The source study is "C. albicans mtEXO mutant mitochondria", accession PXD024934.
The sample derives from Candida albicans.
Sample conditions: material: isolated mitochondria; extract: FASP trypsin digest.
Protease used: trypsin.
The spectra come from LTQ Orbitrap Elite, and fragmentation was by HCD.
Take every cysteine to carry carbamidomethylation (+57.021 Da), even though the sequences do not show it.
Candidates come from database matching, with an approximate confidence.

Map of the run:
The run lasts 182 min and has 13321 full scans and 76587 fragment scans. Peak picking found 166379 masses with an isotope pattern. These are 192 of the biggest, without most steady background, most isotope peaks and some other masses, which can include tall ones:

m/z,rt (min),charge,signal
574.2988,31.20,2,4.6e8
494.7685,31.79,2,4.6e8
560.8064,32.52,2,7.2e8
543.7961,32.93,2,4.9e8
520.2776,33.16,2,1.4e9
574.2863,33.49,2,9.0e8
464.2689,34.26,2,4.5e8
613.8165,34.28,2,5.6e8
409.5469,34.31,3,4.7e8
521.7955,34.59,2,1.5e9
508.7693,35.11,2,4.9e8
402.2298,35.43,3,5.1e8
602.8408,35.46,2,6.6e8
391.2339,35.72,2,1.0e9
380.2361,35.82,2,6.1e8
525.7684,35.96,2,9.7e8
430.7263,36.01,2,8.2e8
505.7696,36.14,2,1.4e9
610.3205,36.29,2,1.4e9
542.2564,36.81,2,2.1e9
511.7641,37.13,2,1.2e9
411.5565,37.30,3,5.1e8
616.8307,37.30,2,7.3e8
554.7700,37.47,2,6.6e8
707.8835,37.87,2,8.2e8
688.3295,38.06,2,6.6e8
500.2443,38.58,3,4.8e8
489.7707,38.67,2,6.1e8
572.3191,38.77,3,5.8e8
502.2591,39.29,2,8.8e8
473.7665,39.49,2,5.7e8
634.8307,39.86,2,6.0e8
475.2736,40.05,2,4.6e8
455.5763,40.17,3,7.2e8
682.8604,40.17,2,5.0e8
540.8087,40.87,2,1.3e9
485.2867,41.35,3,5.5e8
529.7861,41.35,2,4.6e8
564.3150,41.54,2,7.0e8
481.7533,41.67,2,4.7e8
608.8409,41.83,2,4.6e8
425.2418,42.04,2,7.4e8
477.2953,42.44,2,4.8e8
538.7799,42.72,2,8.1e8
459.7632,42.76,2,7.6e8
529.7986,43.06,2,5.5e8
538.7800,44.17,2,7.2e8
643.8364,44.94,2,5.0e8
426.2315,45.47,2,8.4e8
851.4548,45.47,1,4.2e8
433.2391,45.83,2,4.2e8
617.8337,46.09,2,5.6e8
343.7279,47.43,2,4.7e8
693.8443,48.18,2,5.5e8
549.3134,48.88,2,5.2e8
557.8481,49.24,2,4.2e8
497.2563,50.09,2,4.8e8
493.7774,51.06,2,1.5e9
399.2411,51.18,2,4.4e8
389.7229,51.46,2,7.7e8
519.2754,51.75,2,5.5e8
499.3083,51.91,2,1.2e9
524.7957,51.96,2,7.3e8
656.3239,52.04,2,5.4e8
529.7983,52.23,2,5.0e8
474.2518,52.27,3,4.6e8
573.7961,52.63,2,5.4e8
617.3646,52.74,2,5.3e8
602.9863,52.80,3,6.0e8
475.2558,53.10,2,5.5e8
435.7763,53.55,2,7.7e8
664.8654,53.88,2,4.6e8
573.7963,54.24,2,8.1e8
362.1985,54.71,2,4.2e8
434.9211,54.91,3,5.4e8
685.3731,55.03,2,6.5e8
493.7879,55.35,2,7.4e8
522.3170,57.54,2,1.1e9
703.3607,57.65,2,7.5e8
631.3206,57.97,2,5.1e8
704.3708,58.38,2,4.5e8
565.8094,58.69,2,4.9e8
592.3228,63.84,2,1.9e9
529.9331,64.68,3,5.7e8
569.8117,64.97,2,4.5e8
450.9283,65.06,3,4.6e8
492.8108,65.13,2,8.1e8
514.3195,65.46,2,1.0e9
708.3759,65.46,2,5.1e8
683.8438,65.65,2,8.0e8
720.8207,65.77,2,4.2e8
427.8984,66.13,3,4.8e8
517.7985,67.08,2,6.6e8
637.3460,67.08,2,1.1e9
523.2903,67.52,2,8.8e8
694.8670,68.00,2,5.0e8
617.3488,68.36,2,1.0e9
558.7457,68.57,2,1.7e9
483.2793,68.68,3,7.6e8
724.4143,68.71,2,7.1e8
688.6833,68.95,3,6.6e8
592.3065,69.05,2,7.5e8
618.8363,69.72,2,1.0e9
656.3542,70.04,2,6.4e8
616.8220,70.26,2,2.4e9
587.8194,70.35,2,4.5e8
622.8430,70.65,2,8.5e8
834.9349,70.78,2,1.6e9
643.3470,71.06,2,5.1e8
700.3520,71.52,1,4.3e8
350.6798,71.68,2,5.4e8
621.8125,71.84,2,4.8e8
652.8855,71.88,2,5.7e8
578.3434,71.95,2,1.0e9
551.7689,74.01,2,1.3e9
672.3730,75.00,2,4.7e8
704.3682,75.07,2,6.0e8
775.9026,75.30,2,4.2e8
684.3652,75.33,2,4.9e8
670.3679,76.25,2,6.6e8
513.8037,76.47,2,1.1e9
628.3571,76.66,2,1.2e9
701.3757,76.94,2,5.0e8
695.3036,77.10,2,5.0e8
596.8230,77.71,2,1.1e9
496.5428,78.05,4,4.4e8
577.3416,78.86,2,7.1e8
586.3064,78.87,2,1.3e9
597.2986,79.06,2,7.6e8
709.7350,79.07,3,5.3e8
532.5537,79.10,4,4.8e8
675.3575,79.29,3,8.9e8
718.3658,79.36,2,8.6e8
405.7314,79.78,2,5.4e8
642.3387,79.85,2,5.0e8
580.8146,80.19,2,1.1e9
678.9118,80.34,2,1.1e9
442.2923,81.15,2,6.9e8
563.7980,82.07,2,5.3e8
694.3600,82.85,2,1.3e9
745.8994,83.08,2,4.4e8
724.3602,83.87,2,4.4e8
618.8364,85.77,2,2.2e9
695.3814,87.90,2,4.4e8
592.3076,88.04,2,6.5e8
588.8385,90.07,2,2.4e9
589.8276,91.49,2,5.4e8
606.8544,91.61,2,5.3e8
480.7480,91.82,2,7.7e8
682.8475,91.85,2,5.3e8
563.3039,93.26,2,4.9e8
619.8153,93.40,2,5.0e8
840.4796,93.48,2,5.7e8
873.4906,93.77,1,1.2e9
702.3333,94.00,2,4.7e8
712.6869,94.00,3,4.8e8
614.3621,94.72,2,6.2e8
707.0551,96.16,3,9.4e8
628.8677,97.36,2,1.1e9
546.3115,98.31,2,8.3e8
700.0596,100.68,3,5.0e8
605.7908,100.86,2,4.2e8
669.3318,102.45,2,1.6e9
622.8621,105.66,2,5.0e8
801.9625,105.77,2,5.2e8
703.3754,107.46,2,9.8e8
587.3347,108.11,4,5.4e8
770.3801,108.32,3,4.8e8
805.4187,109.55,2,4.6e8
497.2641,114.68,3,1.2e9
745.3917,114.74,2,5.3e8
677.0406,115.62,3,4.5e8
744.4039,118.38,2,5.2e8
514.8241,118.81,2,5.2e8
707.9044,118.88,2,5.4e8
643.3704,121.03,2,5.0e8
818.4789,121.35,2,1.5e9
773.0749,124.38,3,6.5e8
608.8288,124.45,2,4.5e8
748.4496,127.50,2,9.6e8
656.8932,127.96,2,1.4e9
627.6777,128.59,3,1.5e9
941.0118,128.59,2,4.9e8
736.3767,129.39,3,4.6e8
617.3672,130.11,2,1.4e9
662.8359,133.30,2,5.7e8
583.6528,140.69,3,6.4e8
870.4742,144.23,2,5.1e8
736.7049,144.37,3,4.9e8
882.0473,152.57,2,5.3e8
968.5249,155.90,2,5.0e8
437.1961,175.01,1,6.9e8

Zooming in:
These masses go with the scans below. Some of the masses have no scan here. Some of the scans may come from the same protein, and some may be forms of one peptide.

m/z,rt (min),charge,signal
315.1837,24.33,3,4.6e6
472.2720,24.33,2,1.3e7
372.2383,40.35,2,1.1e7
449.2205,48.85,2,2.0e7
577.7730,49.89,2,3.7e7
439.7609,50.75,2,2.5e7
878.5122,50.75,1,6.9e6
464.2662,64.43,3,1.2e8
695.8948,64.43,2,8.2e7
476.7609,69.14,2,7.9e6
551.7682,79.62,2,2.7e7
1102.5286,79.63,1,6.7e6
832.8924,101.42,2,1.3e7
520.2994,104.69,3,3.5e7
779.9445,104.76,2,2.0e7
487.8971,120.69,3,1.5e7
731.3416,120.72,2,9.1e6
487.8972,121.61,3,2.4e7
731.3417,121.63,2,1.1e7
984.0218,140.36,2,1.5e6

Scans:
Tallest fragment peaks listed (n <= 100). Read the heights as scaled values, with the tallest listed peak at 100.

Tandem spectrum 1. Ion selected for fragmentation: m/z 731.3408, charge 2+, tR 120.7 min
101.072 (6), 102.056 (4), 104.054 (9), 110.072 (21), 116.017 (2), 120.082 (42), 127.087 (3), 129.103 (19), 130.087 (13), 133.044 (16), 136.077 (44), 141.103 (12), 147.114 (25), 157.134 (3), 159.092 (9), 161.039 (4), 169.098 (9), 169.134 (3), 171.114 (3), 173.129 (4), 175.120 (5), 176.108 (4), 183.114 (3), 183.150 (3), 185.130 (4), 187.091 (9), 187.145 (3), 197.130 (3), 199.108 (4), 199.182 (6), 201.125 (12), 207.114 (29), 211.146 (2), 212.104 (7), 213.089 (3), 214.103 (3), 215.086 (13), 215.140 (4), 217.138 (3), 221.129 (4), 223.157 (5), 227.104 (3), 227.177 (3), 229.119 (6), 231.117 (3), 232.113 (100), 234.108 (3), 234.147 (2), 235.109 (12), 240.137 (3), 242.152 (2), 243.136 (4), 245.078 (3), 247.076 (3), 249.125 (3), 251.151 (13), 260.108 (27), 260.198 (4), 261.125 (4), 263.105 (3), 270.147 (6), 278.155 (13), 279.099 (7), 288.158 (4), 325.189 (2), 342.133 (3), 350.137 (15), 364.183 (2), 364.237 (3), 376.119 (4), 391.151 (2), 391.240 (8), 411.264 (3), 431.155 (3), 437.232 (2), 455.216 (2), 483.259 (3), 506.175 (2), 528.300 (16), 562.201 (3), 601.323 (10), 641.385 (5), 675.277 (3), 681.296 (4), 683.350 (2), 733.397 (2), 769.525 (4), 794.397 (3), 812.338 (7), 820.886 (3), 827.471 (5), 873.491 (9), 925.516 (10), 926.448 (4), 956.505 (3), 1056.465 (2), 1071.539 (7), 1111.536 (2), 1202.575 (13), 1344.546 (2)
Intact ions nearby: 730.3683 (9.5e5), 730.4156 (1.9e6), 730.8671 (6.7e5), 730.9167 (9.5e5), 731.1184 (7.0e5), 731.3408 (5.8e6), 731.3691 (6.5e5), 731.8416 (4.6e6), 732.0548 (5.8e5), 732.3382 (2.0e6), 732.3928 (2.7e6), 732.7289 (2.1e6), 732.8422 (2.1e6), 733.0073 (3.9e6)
Marked peaks:
147.114,y1 +K
278.155,y2 +M
391.240,y3 +L
528.300,y4 +H
641.385,y5 +I
827.471,y6 +W
956.505,y7 +E
1071.539,y8 +D
1202.575,y9 +M
260.108,b2 +CV
391.151,b3 +M
506.175,b4 +D
129.103,y1-H2O
130.087,y1-NH3
261.125,y2-NH3
133.044,a1
232.113,a2
364.237,internal IHL
376.119,internal MDE
437.232,internal WIH
562.201,internal MDEW
102.056,imm E
104.054,imm M
110.072,imm H
159.092,imm W
Possible identities:
* CVMDEWIHLMK, probability 99%
Protein: C-22 sterol desaturase ERG5 (ERG5, G1UB11)

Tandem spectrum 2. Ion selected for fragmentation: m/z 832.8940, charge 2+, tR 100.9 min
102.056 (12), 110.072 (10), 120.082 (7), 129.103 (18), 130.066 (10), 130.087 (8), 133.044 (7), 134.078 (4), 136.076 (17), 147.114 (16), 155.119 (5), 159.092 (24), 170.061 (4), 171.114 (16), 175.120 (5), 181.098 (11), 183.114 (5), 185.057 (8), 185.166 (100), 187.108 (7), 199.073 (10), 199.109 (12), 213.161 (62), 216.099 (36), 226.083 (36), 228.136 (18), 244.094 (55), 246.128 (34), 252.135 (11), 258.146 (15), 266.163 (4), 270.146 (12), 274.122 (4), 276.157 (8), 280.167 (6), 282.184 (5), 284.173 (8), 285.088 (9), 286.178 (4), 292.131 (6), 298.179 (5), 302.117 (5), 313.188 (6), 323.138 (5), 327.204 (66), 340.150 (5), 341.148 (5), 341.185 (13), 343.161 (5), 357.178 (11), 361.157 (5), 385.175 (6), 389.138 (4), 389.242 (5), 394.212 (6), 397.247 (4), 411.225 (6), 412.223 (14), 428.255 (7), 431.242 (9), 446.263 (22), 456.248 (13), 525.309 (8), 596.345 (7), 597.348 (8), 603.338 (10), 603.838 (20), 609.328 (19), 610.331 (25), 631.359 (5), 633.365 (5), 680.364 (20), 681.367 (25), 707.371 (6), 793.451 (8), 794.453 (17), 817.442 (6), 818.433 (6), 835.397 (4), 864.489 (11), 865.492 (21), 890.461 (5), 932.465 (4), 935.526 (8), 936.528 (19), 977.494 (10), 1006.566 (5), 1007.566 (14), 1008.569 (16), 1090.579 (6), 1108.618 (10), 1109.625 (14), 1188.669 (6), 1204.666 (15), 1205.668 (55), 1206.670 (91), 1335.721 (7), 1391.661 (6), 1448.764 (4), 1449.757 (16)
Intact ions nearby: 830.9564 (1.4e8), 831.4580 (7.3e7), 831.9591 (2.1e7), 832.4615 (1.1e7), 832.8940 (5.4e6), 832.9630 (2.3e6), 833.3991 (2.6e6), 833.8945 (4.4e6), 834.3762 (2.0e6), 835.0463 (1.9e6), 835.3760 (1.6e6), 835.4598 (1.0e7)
Marked peaks:
147.114,y1 +K
284.173,y2 +H
431.242,y3 +F
631.359,y5 +SI
890.461,y7 +CV
977.494,y8 +S
1090.579,y9 +L
302.117,b2 +WD
129.103,y1-H2O
130.087,y1-NH3
266.163,y2-H2O
274.122,a2
361.157,a3
102.056,imm E
110.072,imm H
120.082,imm F
133.044,imm C(cam)
159.092,imm W
Possible identities:
* WDSGELSCVSIFHK, probability 90%
Protein: C-22 sterol desaturase ERG5 (ERG5, G1UB11)

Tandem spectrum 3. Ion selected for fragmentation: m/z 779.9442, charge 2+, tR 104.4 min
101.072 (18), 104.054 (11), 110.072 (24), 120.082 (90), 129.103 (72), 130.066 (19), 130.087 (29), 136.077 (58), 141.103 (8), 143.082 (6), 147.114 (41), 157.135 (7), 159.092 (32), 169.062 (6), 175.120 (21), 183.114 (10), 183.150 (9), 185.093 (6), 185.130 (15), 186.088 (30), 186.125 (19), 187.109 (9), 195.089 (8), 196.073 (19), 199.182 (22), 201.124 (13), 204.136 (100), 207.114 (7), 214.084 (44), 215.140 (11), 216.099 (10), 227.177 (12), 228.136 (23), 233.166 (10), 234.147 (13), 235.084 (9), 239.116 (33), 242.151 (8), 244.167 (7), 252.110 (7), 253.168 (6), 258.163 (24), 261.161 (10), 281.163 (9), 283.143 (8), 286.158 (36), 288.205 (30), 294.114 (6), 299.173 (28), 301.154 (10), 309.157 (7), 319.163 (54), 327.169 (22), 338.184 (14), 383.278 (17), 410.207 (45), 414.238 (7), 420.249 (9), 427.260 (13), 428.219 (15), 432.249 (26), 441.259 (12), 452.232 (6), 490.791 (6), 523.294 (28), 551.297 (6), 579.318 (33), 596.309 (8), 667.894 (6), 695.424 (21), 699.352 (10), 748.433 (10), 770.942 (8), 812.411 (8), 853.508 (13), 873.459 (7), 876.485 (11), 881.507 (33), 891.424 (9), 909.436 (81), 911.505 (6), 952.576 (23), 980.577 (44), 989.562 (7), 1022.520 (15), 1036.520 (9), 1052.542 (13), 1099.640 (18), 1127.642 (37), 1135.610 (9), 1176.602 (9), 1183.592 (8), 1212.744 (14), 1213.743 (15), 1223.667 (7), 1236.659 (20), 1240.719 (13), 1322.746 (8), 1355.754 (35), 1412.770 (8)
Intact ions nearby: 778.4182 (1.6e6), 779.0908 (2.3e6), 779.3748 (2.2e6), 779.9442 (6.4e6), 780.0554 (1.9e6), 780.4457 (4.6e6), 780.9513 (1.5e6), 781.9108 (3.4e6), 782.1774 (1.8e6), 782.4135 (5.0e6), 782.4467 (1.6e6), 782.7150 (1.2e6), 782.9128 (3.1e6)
Marked peaks:
147.114,y1 +K
204.136,y2 +G
319.163,y3 +D
432.249,y4 +L
579.318,y5 +F
1176.602,y10
227.177,b2 +IL
383.278,b3 +R
695.424,b6 +PTN
881.507,b7 +W
441.259,b7^2+
980.577,b8 +V
490.791,b8^2+
1127.642,b9 +F
1240.719,b10 +L
1355.754,b11 +D
1412.770,b12 +G
129.103,y1-H2O
130.087,y1-NH3
186.125,y2-H2O
187.109,y2-NH3
301.154,y3-H2O
414.238,y4-H2O
199.182,a2
853.508,a7
952.576,a8
770.942,precursor-H2O^2+
120.082,imm F
159.092,imm W
Possible identities:
* ILRPTNWVFLDGK, probability 99%
Protein: C-22 sterol desaturase ERG5 (ERG5, G1UB11)

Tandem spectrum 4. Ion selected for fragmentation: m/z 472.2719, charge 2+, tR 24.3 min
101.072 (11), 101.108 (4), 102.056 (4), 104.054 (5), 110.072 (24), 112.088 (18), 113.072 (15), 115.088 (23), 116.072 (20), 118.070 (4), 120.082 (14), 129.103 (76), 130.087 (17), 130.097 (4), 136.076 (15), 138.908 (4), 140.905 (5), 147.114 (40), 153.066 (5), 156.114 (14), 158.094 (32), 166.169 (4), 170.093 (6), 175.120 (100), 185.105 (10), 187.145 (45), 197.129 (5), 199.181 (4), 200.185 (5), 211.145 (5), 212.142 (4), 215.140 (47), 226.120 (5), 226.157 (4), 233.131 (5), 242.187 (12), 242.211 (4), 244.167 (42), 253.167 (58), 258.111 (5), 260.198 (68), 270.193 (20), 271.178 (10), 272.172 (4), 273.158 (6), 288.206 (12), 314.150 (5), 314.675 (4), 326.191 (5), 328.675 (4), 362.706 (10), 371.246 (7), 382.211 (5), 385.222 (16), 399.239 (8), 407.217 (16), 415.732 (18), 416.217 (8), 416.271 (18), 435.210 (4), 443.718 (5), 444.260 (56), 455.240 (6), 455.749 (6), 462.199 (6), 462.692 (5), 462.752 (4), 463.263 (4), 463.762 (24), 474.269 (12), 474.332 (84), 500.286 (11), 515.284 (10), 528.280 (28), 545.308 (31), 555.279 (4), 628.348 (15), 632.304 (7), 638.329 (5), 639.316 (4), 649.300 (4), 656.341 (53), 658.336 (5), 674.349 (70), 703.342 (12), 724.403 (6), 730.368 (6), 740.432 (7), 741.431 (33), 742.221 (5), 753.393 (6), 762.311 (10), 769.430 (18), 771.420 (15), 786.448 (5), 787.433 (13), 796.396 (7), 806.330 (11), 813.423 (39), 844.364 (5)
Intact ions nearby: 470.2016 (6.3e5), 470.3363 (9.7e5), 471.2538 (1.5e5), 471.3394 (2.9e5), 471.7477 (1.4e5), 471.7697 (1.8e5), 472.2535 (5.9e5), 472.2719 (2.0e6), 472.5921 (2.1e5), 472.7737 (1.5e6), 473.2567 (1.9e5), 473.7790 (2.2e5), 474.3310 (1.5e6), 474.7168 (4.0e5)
Marked peaks:
175.120,y1 +R
288.206,y2 +L
416.271,y3 +Q
545.308,y4 +E
273.158,y4^2+
674.349,y5 +E
415.732,y6^2+ +R
270.193,b2 +IR
399.239,b3 +E
528.280,b4 +E
656.341,b5 +Q
328.675,b5^2+
769.430,b6 +L
385.222,b6^2+
158.094,y1-NH3
271.178,y2-NH3
813.423,y6-NH3
407.217,y6-NH3^2+
253.167,b2-NH3
382.211,b3-NH3
638.329,b5-H2O
639.316,b5-NH3
371.246,a3
500.286,a4
628.348,a5
741.431,a6
463.263,precursor-H2O^2+
463.762,precursor-NH3^2+
101.072,imm Q
102.056,imm E
112.088,imm R-NH3
Possible identities:
* IREEQLR, probability 99%
Protein: C-22 sterol desaturase ERG5 (ERG5, G1UB11)

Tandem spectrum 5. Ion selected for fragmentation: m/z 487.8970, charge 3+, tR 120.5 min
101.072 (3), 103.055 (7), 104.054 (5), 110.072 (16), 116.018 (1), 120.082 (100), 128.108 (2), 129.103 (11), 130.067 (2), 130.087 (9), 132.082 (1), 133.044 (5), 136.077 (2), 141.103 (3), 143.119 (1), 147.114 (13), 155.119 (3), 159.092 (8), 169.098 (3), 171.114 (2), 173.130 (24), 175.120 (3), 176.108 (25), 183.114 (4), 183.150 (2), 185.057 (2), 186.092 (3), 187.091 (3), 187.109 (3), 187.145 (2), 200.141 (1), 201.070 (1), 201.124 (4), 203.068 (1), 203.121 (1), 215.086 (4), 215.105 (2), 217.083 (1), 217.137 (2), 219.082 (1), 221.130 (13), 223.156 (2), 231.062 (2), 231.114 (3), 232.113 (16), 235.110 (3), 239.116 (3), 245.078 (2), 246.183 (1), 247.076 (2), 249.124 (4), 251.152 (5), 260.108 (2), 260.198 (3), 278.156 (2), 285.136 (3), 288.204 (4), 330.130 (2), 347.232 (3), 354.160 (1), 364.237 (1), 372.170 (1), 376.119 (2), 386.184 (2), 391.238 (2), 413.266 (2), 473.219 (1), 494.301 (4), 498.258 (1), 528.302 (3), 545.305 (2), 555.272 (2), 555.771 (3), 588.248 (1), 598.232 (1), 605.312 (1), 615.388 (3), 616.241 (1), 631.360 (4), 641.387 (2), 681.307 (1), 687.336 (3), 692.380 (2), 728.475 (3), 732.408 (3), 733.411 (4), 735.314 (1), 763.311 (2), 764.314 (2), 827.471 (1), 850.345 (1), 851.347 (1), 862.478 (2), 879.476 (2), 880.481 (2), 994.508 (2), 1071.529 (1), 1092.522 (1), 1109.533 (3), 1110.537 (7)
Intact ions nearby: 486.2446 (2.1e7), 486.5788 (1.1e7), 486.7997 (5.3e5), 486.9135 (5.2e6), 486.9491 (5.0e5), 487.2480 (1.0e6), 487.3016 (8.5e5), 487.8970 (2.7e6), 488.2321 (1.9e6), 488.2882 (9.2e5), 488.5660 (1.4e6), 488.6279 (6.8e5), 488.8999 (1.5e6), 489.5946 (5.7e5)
Same neutral mass as scan 1, at another charge and at about the same time. The peaks in common include scan 1's b2, y1, y2, y3, y4, y5, y6 and y8.
Marked peaks:
147.114,y1 +K
278.156,y2 +M
391.238,y3 +L
528.302,y4 +H
641.387,y5 +I
827.471,y6 +W
1071.529,y8 +DE
260.108,b2 +CV
129.103,y1-H2O
130.087,y1-NH3
133.044,a1
232.113,a2
104.054,imm M
110.072,imm H
159.092,imm W
Possible identities:
* CVMDEWIHLMK, probability 99%
Protein: C-22 sterol desaturase ERG5 (ERG5, G1UB11)

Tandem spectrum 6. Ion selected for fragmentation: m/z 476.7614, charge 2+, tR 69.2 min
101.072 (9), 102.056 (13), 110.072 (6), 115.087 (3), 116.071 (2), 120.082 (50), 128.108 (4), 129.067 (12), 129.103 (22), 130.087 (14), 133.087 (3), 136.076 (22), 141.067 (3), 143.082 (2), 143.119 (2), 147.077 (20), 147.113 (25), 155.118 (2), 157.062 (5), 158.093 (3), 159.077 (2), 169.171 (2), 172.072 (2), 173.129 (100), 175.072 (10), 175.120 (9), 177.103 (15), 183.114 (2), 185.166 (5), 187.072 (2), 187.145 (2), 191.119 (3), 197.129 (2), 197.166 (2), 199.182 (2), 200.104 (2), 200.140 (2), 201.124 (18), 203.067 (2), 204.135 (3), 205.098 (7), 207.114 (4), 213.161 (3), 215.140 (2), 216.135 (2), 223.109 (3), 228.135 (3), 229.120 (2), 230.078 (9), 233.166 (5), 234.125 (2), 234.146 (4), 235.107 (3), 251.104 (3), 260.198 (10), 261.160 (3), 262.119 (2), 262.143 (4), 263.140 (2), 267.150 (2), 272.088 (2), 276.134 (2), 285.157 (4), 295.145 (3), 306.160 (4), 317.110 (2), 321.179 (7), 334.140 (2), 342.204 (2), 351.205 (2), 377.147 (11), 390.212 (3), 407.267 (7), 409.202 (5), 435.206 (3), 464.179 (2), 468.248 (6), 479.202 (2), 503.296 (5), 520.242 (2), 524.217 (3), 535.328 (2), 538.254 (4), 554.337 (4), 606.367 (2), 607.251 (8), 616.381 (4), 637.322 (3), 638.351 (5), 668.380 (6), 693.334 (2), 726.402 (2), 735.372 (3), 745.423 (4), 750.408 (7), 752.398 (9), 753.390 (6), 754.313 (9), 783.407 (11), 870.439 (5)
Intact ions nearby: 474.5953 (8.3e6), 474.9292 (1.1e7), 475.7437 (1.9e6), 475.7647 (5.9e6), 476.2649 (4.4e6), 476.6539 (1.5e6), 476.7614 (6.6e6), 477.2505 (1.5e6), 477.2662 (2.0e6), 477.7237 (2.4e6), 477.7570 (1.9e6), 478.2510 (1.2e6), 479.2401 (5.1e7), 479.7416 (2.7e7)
Marked peaks:
147.113,y1 +K
234.146,y2 +S
321.179,y3 +S
468.248,y4 +F
638.351,y6 +GL
752.398,y7 +N
201.124,b2 +SL
129.103,y1-H2O
130.087,y1-NH3
216.135,y2-H2O
735.372,y7-NH3
183.114,b2-H2O
173.129,a2
285.157,internal LNG
120.082,imm F
Possible identities:
* SLNGLFSSK, probability 99%
Protein: C-22 sterol desaturase ERG5 (ERG5, G1UB11)

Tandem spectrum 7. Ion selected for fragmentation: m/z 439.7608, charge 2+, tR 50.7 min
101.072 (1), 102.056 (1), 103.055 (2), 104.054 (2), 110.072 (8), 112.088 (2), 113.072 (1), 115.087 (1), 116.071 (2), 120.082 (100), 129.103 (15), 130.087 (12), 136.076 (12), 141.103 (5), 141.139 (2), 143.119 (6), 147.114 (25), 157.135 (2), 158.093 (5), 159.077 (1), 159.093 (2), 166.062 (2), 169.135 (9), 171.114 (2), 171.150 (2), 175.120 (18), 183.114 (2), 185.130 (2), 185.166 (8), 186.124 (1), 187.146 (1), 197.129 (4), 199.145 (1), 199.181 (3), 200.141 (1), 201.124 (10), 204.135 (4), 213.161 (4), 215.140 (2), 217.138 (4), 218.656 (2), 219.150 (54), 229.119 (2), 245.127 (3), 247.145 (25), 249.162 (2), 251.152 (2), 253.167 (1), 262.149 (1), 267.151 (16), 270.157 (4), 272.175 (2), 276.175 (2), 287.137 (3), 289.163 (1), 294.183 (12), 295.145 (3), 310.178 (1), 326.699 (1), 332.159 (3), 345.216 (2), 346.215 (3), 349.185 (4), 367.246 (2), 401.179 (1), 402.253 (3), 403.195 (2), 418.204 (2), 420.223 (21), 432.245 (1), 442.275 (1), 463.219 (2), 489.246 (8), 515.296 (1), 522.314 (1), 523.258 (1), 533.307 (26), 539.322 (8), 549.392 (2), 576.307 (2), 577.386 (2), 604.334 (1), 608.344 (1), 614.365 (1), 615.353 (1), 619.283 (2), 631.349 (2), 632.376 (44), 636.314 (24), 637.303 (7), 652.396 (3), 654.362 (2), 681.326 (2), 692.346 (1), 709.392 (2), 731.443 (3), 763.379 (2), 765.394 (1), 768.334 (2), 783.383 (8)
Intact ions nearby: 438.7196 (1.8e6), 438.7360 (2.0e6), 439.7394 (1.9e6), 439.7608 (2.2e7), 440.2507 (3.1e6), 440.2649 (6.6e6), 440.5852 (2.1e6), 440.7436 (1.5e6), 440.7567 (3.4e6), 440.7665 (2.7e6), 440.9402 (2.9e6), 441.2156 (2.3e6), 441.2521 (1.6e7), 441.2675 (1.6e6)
Marked peaks:
175.120,y1 +R
262.149,y2 +S
349.185,y3 +S
420.223,y4 +A
533.307,y5 +I
632.376,y6 +V
731.443,y7 +V
247.145,b2 +FV
346.215,b3 +V
158.093,y1-NH3
245.127,y2-NH3
332.159,y3-NH3
403.195,y4-NH3
515.296,y5-H2O
614.365,y6-H2O
615.353,y6-NH3
219.150,a2
157.135,internal IA-CO
159.077,internal AS
171.150,internal VV-CO
185.130,internal IA
185.166,internal VI-CO
199.145,internal VV
213.161,internal VI
112.088,imm R-NH3
120.082,imm F
Possible identities:
* FVVIASSR, probability 99%
Protein: C-22 sterol desaturase ERG5 (ERG5, G1UB11)

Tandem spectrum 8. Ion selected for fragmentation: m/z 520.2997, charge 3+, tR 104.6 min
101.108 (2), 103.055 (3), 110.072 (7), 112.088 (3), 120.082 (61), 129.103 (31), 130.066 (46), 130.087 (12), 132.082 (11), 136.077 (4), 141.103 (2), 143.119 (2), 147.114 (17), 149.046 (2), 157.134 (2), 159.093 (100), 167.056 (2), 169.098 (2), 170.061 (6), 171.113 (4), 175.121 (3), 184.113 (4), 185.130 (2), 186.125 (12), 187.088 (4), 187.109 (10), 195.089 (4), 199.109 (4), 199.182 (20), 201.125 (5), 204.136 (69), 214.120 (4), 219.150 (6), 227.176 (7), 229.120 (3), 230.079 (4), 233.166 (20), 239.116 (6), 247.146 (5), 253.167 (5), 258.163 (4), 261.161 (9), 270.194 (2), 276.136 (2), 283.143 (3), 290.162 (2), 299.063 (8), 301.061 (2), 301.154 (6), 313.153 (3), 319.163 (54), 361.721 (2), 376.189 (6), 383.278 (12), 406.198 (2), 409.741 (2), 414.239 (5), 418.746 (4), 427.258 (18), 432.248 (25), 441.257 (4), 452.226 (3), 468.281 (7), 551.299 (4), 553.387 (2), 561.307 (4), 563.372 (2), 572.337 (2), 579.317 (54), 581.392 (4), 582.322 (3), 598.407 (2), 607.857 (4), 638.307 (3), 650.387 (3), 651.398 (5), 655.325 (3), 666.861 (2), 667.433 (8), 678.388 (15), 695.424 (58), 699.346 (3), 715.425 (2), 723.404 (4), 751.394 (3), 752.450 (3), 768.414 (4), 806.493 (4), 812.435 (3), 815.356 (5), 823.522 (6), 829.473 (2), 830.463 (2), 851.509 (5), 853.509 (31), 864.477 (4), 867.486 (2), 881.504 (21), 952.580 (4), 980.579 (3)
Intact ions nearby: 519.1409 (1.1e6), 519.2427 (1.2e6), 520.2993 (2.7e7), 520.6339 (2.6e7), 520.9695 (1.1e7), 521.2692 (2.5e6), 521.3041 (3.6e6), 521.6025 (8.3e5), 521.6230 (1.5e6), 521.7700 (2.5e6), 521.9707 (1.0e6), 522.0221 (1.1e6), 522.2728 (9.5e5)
Same neutral mass as scan 3, in a different charge state and at about the same time. Shared peaks include scan 3's b7, b7^2+, b8, y1, y2, y3, y4 and y5.
Marked peaks:
147.114,y1 +K
204.136,y2 +G
319.163,y3 +D
432.248,y4 +L
579.317,y5 +F
290.162,y5^2+
678.388,y6 +V
666.861,y11^2+
723.404,y12^2+ +L
227.176,b2 +IL
383.278,b3 +R
695.424,b6 +PTN
881.504,b7 +W
441.257,b7^2+
980.579,b8 +V
129.103,y1-H2O
130.087,y1-NH3
186.125,y2-H2O
187.109,y2-NH3
301.154,y3-H2O
414.239,y4-H2O
561.307,y5-H2O
563.372,b5-H2O
199.182,a2
667.433,a6
853.509,a7
952.580,a8
171.113,internal PT-CO
199.109,internal PT
201.125,internal LD-CO
219.150,internal VF-CO
229.120,internal LD
233.166,internal FL-CO
247.146,internal VF
261.161,internal FL
270.194,internal LR
313.153,internal PTN
376.189,internal FLD
101.108,imm K
112.088,imm R-NH3
120.082,imm F
159.093,imm W
Possible identities:
* ILRPTNWVFLDGK, probability 99%
Protein: C-22 sterol desaturase ERG5 (ERG5, G1UB11)

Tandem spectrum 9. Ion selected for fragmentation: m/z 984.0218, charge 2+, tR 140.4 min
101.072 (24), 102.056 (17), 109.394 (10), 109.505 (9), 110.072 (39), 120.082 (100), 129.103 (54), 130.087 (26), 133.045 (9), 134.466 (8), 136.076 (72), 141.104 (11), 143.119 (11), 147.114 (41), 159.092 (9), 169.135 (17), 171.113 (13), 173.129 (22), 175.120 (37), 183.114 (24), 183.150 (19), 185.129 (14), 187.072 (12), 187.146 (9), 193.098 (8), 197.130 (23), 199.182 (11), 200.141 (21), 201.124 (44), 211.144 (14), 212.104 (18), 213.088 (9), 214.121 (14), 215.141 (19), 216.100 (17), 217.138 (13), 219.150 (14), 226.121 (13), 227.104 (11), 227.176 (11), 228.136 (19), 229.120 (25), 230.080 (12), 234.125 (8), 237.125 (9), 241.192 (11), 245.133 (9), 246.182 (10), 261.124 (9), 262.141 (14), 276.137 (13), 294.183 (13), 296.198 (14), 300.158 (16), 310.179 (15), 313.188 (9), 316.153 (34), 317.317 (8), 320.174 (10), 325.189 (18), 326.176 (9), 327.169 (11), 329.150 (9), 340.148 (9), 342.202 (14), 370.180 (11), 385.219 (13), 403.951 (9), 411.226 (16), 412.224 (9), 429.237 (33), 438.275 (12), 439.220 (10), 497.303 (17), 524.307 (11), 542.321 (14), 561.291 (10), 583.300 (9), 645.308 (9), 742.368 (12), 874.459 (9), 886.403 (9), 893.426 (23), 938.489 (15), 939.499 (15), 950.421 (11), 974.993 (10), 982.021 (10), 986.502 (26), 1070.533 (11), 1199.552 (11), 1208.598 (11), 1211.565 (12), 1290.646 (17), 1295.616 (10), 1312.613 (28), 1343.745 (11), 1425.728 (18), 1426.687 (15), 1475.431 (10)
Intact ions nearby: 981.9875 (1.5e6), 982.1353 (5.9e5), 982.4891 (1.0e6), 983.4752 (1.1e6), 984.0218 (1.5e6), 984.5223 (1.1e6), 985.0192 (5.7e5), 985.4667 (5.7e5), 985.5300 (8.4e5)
Marked peaks:
147.114,y1 +K
246.182,y2 +V
938.489,y8
1312.613,y11 +NEM
1425.728,y12 +I
201.124,b2 +LS
429.237,b4 +LD
542.321,b5 +L
129.103,y1-H2O
130.087,y1-NH3
1295.616,y11-NH3
183.114,b2-H2O
296.198,b3-H2O
411.226,b4-H2O
524.307,b5-H2O
173.129,a2
974.993,precursor-H2O^2+
313.188,internal NVV
316.153,internal SLD
342.202,internal LDL
102.056,imm E
136.076,imm Y
939.499,y8 13C
Possible identities:
* LSLDLINEMTYTNNVVK, probability 90%
Protein: C-22 sterol desaturase ERG5 (ERG5, G1UB11)

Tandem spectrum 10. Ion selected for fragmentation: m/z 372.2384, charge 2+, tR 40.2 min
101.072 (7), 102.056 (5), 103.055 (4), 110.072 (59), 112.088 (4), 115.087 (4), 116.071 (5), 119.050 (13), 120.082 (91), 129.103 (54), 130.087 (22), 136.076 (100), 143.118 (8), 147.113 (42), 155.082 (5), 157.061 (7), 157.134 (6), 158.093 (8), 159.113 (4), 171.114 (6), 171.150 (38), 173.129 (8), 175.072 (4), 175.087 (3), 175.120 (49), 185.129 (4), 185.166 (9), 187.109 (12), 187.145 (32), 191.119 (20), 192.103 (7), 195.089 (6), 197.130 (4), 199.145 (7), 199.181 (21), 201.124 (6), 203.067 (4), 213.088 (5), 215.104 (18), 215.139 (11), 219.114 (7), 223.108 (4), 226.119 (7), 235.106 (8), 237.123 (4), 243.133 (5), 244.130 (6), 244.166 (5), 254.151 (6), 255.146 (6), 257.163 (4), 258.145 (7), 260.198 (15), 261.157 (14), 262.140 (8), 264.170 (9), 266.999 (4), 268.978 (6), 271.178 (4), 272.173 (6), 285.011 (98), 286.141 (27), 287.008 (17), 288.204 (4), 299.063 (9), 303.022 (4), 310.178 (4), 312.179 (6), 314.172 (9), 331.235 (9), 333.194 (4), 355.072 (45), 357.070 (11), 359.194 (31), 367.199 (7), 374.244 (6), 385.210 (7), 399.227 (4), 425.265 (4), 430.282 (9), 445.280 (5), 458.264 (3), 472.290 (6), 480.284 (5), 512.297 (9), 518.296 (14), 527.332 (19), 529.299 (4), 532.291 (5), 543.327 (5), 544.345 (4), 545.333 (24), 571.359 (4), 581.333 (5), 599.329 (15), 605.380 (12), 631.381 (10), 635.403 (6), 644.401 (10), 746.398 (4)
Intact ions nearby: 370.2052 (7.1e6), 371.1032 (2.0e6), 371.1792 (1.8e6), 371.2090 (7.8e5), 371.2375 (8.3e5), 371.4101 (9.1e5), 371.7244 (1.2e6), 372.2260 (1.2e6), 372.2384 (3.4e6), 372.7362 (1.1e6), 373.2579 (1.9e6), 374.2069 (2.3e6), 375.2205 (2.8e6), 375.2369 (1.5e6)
Marked peaks:
147.113,y1 +K
260.198,y2 +I
331.235,y3 +A
545.333,y5 +DV
644.401,y6 +V
199.145,b2 +VV
314.172,b3 +D
129.103,y1-H2O
130.087,y1-NH3
171.150,a2
Possible identities:
* VVDVAIK, probability 75%
Protein: C-22 sterol desaturase ERG5 (ERG5, G1UB11), if the peptide is right

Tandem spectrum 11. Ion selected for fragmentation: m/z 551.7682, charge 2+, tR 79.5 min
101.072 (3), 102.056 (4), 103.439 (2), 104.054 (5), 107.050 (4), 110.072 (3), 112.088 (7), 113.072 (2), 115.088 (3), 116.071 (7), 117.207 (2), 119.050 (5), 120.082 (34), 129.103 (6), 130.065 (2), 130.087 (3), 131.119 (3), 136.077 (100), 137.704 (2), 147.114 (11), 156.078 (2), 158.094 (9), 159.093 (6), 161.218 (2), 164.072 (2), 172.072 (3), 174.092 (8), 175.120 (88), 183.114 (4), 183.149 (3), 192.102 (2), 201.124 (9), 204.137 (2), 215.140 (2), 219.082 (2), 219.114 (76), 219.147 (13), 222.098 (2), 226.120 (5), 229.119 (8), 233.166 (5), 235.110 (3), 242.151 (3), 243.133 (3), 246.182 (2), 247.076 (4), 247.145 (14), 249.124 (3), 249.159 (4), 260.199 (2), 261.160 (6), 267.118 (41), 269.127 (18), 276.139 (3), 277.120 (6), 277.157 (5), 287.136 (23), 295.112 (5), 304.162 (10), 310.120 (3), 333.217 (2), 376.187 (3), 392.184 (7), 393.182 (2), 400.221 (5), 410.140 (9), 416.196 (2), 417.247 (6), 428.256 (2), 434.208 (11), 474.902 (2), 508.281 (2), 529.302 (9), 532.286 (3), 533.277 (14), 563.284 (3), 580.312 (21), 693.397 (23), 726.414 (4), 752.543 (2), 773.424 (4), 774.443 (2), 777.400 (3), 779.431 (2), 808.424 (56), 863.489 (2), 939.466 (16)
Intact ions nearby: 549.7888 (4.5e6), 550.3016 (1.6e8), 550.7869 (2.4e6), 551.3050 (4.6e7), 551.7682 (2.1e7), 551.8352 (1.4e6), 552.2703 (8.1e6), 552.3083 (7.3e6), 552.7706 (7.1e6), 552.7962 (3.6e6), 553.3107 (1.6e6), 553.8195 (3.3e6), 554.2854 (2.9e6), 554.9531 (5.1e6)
Marked peaks:
175.120,y1 +R
304.162,y2 +E
417.247,y3 +L
580.312,y4 +Y
693.397,y5 +I
808.424,y6 +D
939.466,y7 +M
295.112,b2 +YM
410.140,b3 +D
158.094,y1-NH3
287.136,y2-NH3
400.221,y3-NH3
563.284,y4-NH3
267.118,a2
201.124,internal DI-CO
215.140,internal LE-CO
219.082,internal MD-CO
229.119,internal DI
243.133,internal LE
247.076,internal MD
249.159,internal IY-CO
277.157,internal IY
392.184,internal DIY
102.056,imm E
104.054,imm M
112.088,imm R-NH3
136.077,imm Y
Possible identities:
* YMDIYLER, probability 99%
Protein: C-22 sterol desaturase ERG5 (ERG5, G1UB11)

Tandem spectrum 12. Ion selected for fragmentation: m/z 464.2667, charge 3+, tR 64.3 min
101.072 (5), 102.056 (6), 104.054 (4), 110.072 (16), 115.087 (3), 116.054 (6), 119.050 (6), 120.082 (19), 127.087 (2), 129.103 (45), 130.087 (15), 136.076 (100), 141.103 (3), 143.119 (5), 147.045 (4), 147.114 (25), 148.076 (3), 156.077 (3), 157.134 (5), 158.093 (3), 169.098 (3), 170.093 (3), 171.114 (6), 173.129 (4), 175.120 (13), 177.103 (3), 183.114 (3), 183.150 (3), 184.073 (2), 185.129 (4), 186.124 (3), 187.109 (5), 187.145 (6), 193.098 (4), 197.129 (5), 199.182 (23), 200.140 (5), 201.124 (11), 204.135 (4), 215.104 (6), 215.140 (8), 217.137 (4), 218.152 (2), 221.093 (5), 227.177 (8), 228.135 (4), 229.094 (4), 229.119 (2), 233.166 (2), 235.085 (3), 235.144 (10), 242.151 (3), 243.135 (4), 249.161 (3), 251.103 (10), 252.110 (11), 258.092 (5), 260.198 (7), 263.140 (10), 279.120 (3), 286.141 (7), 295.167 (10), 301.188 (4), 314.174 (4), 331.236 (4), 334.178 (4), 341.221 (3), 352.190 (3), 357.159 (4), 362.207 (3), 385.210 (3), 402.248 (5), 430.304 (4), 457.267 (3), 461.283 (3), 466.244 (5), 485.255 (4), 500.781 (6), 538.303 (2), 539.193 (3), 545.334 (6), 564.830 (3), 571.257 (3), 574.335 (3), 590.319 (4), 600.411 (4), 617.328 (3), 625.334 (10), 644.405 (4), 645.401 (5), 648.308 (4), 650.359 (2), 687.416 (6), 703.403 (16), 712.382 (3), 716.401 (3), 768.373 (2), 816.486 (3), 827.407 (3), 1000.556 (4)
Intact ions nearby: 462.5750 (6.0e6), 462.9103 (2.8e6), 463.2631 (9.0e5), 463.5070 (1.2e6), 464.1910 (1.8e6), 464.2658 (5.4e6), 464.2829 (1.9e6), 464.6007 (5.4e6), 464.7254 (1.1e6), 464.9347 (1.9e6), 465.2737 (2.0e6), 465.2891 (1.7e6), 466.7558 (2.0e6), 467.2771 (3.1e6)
Marked peaks:
147.114,y1 +K
260.198,y2 +I
331.236,y3 +A
430.304,y4 +V
545.334,y5 +D
644.405,y6 +V
1000.556,y9 +PCV
500.781,y9^2+
564.830,y10^2+ +K
263.140,b2 +YV
129.103,y1-H2O
130.087,y1-NH3
235.144,a2
286.141,internal DVA
314.174,internal VVD
357.159,internal PCV
385.210,internal VDVA
485.255,internal VKPC
571.257,internal PCVVD
136.076,imm Y
Possible identities:
* YVKPCVVDVAIK, probability 99%
Protein: C-22 sterol desaturase ERG5 (ERG5, G1UB11)

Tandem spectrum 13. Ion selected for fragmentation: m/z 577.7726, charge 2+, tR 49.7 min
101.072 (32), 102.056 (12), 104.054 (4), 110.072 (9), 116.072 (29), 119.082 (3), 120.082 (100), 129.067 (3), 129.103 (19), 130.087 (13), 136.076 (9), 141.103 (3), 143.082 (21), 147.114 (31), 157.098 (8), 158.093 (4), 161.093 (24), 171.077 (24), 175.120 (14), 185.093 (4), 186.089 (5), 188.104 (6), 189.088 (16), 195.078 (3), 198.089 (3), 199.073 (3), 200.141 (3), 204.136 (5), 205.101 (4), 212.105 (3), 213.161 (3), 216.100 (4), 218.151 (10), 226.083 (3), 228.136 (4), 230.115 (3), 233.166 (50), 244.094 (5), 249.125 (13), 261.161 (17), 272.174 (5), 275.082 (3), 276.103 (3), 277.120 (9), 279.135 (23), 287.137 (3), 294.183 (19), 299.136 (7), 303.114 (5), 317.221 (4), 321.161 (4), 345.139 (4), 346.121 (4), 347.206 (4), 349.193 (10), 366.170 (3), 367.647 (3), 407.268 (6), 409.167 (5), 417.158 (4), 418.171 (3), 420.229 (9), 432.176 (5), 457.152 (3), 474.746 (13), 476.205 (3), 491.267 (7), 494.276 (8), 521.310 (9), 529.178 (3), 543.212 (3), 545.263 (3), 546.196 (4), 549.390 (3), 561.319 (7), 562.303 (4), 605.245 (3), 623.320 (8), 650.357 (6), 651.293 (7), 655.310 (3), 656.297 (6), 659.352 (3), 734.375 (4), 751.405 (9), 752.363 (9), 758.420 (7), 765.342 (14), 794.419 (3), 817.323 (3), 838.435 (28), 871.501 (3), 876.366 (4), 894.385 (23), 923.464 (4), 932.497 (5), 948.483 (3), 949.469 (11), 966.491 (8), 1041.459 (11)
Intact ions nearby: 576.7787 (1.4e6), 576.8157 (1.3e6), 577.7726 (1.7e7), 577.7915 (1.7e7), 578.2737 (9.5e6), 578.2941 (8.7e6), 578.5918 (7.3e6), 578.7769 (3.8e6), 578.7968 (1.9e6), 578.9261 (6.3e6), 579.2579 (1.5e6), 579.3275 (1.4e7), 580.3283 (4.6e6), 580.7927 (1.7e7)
Marked peaks:
147.114,y1 +K
218.151,y2 +A
349.193,y3 +M
420.229,y4 +A
491.267,y5 +A
651.293,y6 +C
765.342,y7 +N
894.385,y8 +E
1041.459,y9 +F
261.161,b2 +IF
129.103,y1-H2O
130.087,y1-NH3
200.141,y2-H2O
233.166,a2
303.114,internal CAA
346.121,internal NCA
417.158,internal NCAA
102.056,imm E
104.054,imm M
120.082,imm F
Possible identities:
* IFENCAAMAK, probability 99%
Protein: C-22 sterol desaturase ERG5 (ERG5, G1UB11)
Further peaks fit a co-eluting peptide: STQSTENLFK (2+), giving b2 189.088, y2 294.183, y3 407.268, y4 521.310, y5 650.357, y6 751.405, y7 838.435, y8 966.491

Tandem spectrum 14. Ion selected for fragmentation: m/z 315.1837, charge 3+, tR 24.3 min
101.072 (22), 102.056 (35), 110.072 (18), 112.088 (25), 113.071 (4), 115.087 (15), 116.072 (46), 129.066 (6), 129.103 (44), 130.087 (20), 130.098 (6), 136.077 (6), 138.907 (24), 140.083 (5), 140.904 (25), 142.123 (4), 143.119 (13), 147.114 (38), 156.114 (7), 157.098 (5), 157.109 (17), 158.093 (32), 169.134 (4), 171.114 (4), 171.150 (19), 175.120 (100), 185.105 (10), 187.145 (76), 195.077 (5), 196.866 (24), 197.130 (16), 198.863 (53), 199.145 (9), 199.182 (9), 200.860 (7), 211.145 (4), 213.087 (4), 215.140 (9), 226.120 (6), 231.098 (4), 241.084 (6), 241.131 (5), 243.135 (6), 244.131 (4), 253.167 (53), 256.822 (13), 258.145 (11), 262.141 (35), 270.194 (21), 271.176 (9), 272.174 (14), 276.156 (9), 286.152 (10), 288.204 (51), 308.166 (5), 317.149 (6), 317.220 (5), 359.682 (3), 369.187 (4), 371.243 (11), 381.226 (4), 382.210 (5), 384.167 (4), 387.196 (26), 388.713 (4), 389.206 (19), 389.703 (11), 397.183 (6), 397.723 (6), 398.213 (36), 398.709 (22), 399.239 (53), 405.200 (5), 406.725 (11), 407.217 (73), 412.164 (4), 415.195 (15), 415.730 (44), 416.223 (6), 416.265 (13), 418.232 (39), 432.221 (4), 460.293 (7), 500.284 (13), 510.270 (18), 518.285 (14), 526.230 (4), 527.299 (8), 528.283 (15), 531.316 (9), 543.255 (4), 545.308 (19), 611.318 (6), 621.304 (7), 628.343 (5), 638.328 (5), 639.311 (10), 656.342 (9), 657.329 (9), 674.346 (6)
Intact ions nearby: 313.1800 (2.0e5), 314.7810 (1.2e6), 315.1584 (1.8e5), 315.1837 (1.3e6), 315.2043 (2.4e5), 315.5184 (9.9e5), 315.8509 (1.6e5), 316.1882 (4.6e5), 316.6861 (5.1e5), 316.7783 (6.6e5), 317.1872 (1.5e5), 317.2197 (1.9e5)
The same neutral mass as scan 4, in a different charge state and at about the same time. Recurring here: that scan's b4, b5, y1, y2, y3, y4, y5 and y6^2+.
Marked peaks:
175.120,y1 +R
288.204,y2 +L
416.265,y3 +Q
545.308,y4 +E
674.346,y5 +E
415.730,y6^2+ +R
270.194,b2 +IR
399.239,b3 +E
528.283,b4 +E
656.342,b5 +Q
157.109,y1-H2O
158.093,y1-NH3
271.176,y2-NH3
527.299,y4-H2O
657.329,y5-NH3
406.725,y6-H2O^2+
407.217,y6-NH3^2+
253.167,b2-NH3
381.226,b3-H2O
382.210,b3-NH3
510.270,b4-H2O
638.328,b5-H2O
639.311,b5-NH3
371.243,a3
500.284,a4
628.343,a5
397.183,internal REE-H2O
415.195,internal REE
543.255,internal REEQ
101.072,imm Q
102.056,imm E
112.088,imm R-NH3
Possible identities:
* IREEQLR, probability 99%
Protein: C-22 sterol desaturase ERG5 (ERG5, G1UB11)

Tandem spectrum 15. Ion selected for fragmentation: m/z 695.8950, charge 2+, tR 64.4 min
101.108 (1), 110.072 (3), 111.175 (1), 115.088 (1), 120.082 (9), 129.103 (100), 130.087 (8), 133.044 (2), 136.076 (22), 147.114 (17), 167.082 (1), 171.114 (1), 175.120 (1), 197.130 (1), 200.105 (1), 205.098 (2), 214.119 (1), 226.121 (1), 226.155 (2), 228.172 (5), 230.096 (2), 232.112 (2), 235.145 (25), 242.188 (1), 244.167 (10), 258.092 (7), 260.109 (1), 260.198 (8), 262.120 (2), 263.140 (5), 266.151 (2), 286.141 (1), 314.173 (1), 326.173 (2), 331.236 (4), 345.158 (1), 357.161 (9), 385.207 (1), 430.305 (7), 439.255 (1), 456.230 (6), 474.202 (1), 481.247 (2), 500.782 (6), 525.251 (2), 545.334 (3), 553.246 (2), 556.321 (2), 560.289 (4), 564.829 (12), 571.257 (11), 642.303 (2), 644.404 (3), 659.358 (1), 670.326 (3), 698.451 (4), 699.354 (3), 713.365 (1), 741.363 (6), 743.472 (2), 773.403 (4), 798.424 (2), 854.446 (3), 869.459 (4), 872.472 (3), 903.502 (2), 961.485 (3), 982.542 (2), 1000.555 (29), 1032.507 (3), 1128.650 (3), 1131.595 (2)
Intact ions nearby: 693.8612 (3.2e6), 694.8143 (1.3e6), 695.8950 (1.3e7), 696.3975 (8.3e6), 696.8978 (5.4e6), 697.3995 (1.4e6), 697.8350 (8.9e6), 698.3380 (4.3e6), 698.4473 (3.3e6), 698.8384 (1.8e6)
Same neutral mass as scan 12, at another charge and at about the same time. Shared peaks include scan 12's y2, y3, y4, y5, y6, y9, y9^2+ and y10^2+.
Marked peaks:
147.114,y1 +K
260.198,y2 +I
331.236,y3 +A
430.305,y4 +V
545.334,y5 +D
644.404,y6 +V
743.472,y7 +V
903.502,y8 +C
1000.555,y9 +P
500.782,y9^2+
1128.650,y10 +K
564.829,y10^2+
263.140,b2 +YV
961.485,b8
481.247,b8^2+
1131.595,b10 +VA
129.103,y1-H2O
130.087,y1-NH3
242.188,y2-H2O
982.542,y9-H2O
556.321,y10-NH3^2+
235.145,a2
171.114,internal VA
226.155,internal KP
228.172,internal VK
230.096,internal PC-CO
232.112,internal CV-CO
258.092,internal PC
260.109,internal CV
286.141,internal DVA
314.173,internal VVD
357.161,internal PCV
385.207,internal VDVA
456.230,internal PCVV
474.202,internal CVVD
571.257,internal PCVVD
670.326,internal PCVVDV
101.108,imm K
133.044,imm C(cam)
136.076,imm Y
Possible identities:
* YVKPCVVDVAIK, probability 99%
Protein: C-22 sterol desaturase ERG5 (ERG5, G1UB11)

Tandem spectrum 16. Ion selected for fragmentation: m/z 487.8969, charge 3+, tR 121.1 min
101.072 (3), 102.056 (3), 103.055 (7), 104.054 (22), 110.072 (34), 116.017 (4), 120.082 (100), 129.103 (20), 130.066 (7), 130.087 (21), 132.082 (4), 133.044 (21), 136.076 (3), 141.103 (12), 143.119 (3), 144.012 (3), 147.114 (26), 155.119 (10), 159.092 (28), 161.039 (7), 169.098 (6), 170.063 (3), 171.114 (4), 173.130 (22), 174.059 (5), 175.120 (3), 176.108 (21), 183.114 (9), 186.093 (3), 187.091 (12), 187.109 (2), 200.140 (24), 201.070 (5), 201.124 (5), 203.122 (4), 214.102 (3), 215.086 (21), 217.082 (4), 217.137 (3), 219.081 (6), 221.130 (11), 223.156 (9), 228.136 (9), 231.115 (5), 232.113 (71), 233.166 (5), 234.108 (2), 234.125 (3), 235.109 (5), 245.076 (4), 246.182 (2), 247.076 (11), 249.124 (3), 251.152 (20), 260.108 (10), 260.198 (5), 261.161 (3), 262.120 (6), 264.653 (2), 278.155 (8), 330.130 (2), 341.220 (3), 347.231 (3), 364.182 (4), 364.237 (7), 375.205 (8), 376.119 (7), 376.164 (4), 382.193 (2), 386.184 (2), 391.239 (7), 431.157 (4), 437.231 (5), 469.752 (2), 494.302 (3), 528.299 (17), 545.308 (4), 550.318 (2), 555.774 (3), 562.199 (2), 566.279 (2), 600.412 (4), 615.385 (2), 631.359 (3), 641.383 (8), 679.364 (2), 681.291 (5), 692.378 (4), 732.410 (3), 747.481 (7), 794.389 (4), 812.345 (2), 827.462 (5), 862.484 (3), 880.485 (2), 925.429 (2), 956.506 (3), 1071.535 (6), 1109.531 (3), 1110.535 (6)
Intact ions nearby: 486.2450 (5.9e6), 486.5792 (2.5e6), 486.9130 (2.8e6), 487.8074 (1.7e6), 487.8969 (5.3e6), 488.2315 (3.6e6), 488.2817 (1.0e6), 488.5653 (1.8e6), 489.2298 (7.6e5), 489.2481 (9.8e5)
Same precursor as scan 5. Recurring here: that scan's b2, y1, y2, y3, y4, y5, y6 and y8.
Marked peaks:
147.114,y1 +K
278.155,y2 +M
391.239,y3 +L
528.299,y4 +H
264.653,y4^2+
641.383,y5 +I
827.462,y6 +W
956.506,y7 +E
1071.535,y8 +D
260.108,b2 +CV
129.103,y1-H2O
130.087,y1-NH3
469.752,y7-H2O^2+
133.044,a1
232.113,a2
364.237,internal IHL
376.119,internal MDE
382.193,internal HLM
431.157,internal DEW
437.231,internal WIH
550.318,internal WIHL
562.199,internal MDEW
566.279,internal EWIH
102.056,imm E
104.054,imm M
110.072,imm H
159.092,imm W
Possible identities:
* CVMDEWIHLMK, probability 99%
Protein: C-22 sterol desaturase ERG5 (ERG5, G1UB11)

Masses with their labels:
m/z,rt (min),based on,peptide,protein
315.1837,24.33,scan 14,IREEQLR,ERG5
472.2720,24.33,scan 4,IREEQLR,ERG5
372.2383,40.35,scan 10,VVDVAIK (uncertain),"ERG5, if the peptide is right"
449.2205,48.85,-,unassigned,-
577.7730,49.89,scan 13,IFENCAAMAK,ERG5
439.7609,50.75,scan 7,FVVIASSR,ERG5
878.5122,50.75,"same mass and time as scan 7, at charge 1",FVVIASSR,ERG5
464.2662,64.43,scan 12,YVKPCVVDVAIK,ERG5
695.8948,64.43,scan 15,YVKPCVVDVAIK,ERG5
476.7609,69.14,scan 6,SLNGLFSSK,ERG5
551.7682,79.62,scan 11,YMDIYLER,ERG5
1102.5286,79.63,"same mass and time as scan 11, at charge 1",YMDIYLER,ERG5
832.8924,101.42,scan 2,WDSGELSCVSIFHK,ERG5
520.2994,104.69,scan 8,ILRPTNWVFLDGK,ERG5
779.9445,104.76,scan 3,ILRPTNWVFLDGK,ERG5
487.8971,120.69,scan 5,CVMDEWIHLMK,ERG5
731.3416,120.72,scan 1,CVMDEWIHLMK,ERG5
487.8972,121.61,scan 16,CVMDEWIHLMK,ERG5
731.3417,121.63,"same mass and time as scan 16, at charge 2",CVMDEWIHLMK,ERG5
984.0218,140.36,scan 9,LSLDLINEMTYTNNVVK,ERG5

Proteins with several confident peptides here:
- Scans 1, 2, 3, 4, 5, 6, 7, 8, 9, 11, 12, 13, 14, 15 and 16: 10 peptides of C-22 sterol desaturase ERG5 (ERG5, G1UB11). These scans cover residues 85-106, 118-142, 150-158, 170-177, 254-263, 275-285, 345-351 and 361-377 of its 517 residues. Scan 10 may belong here too.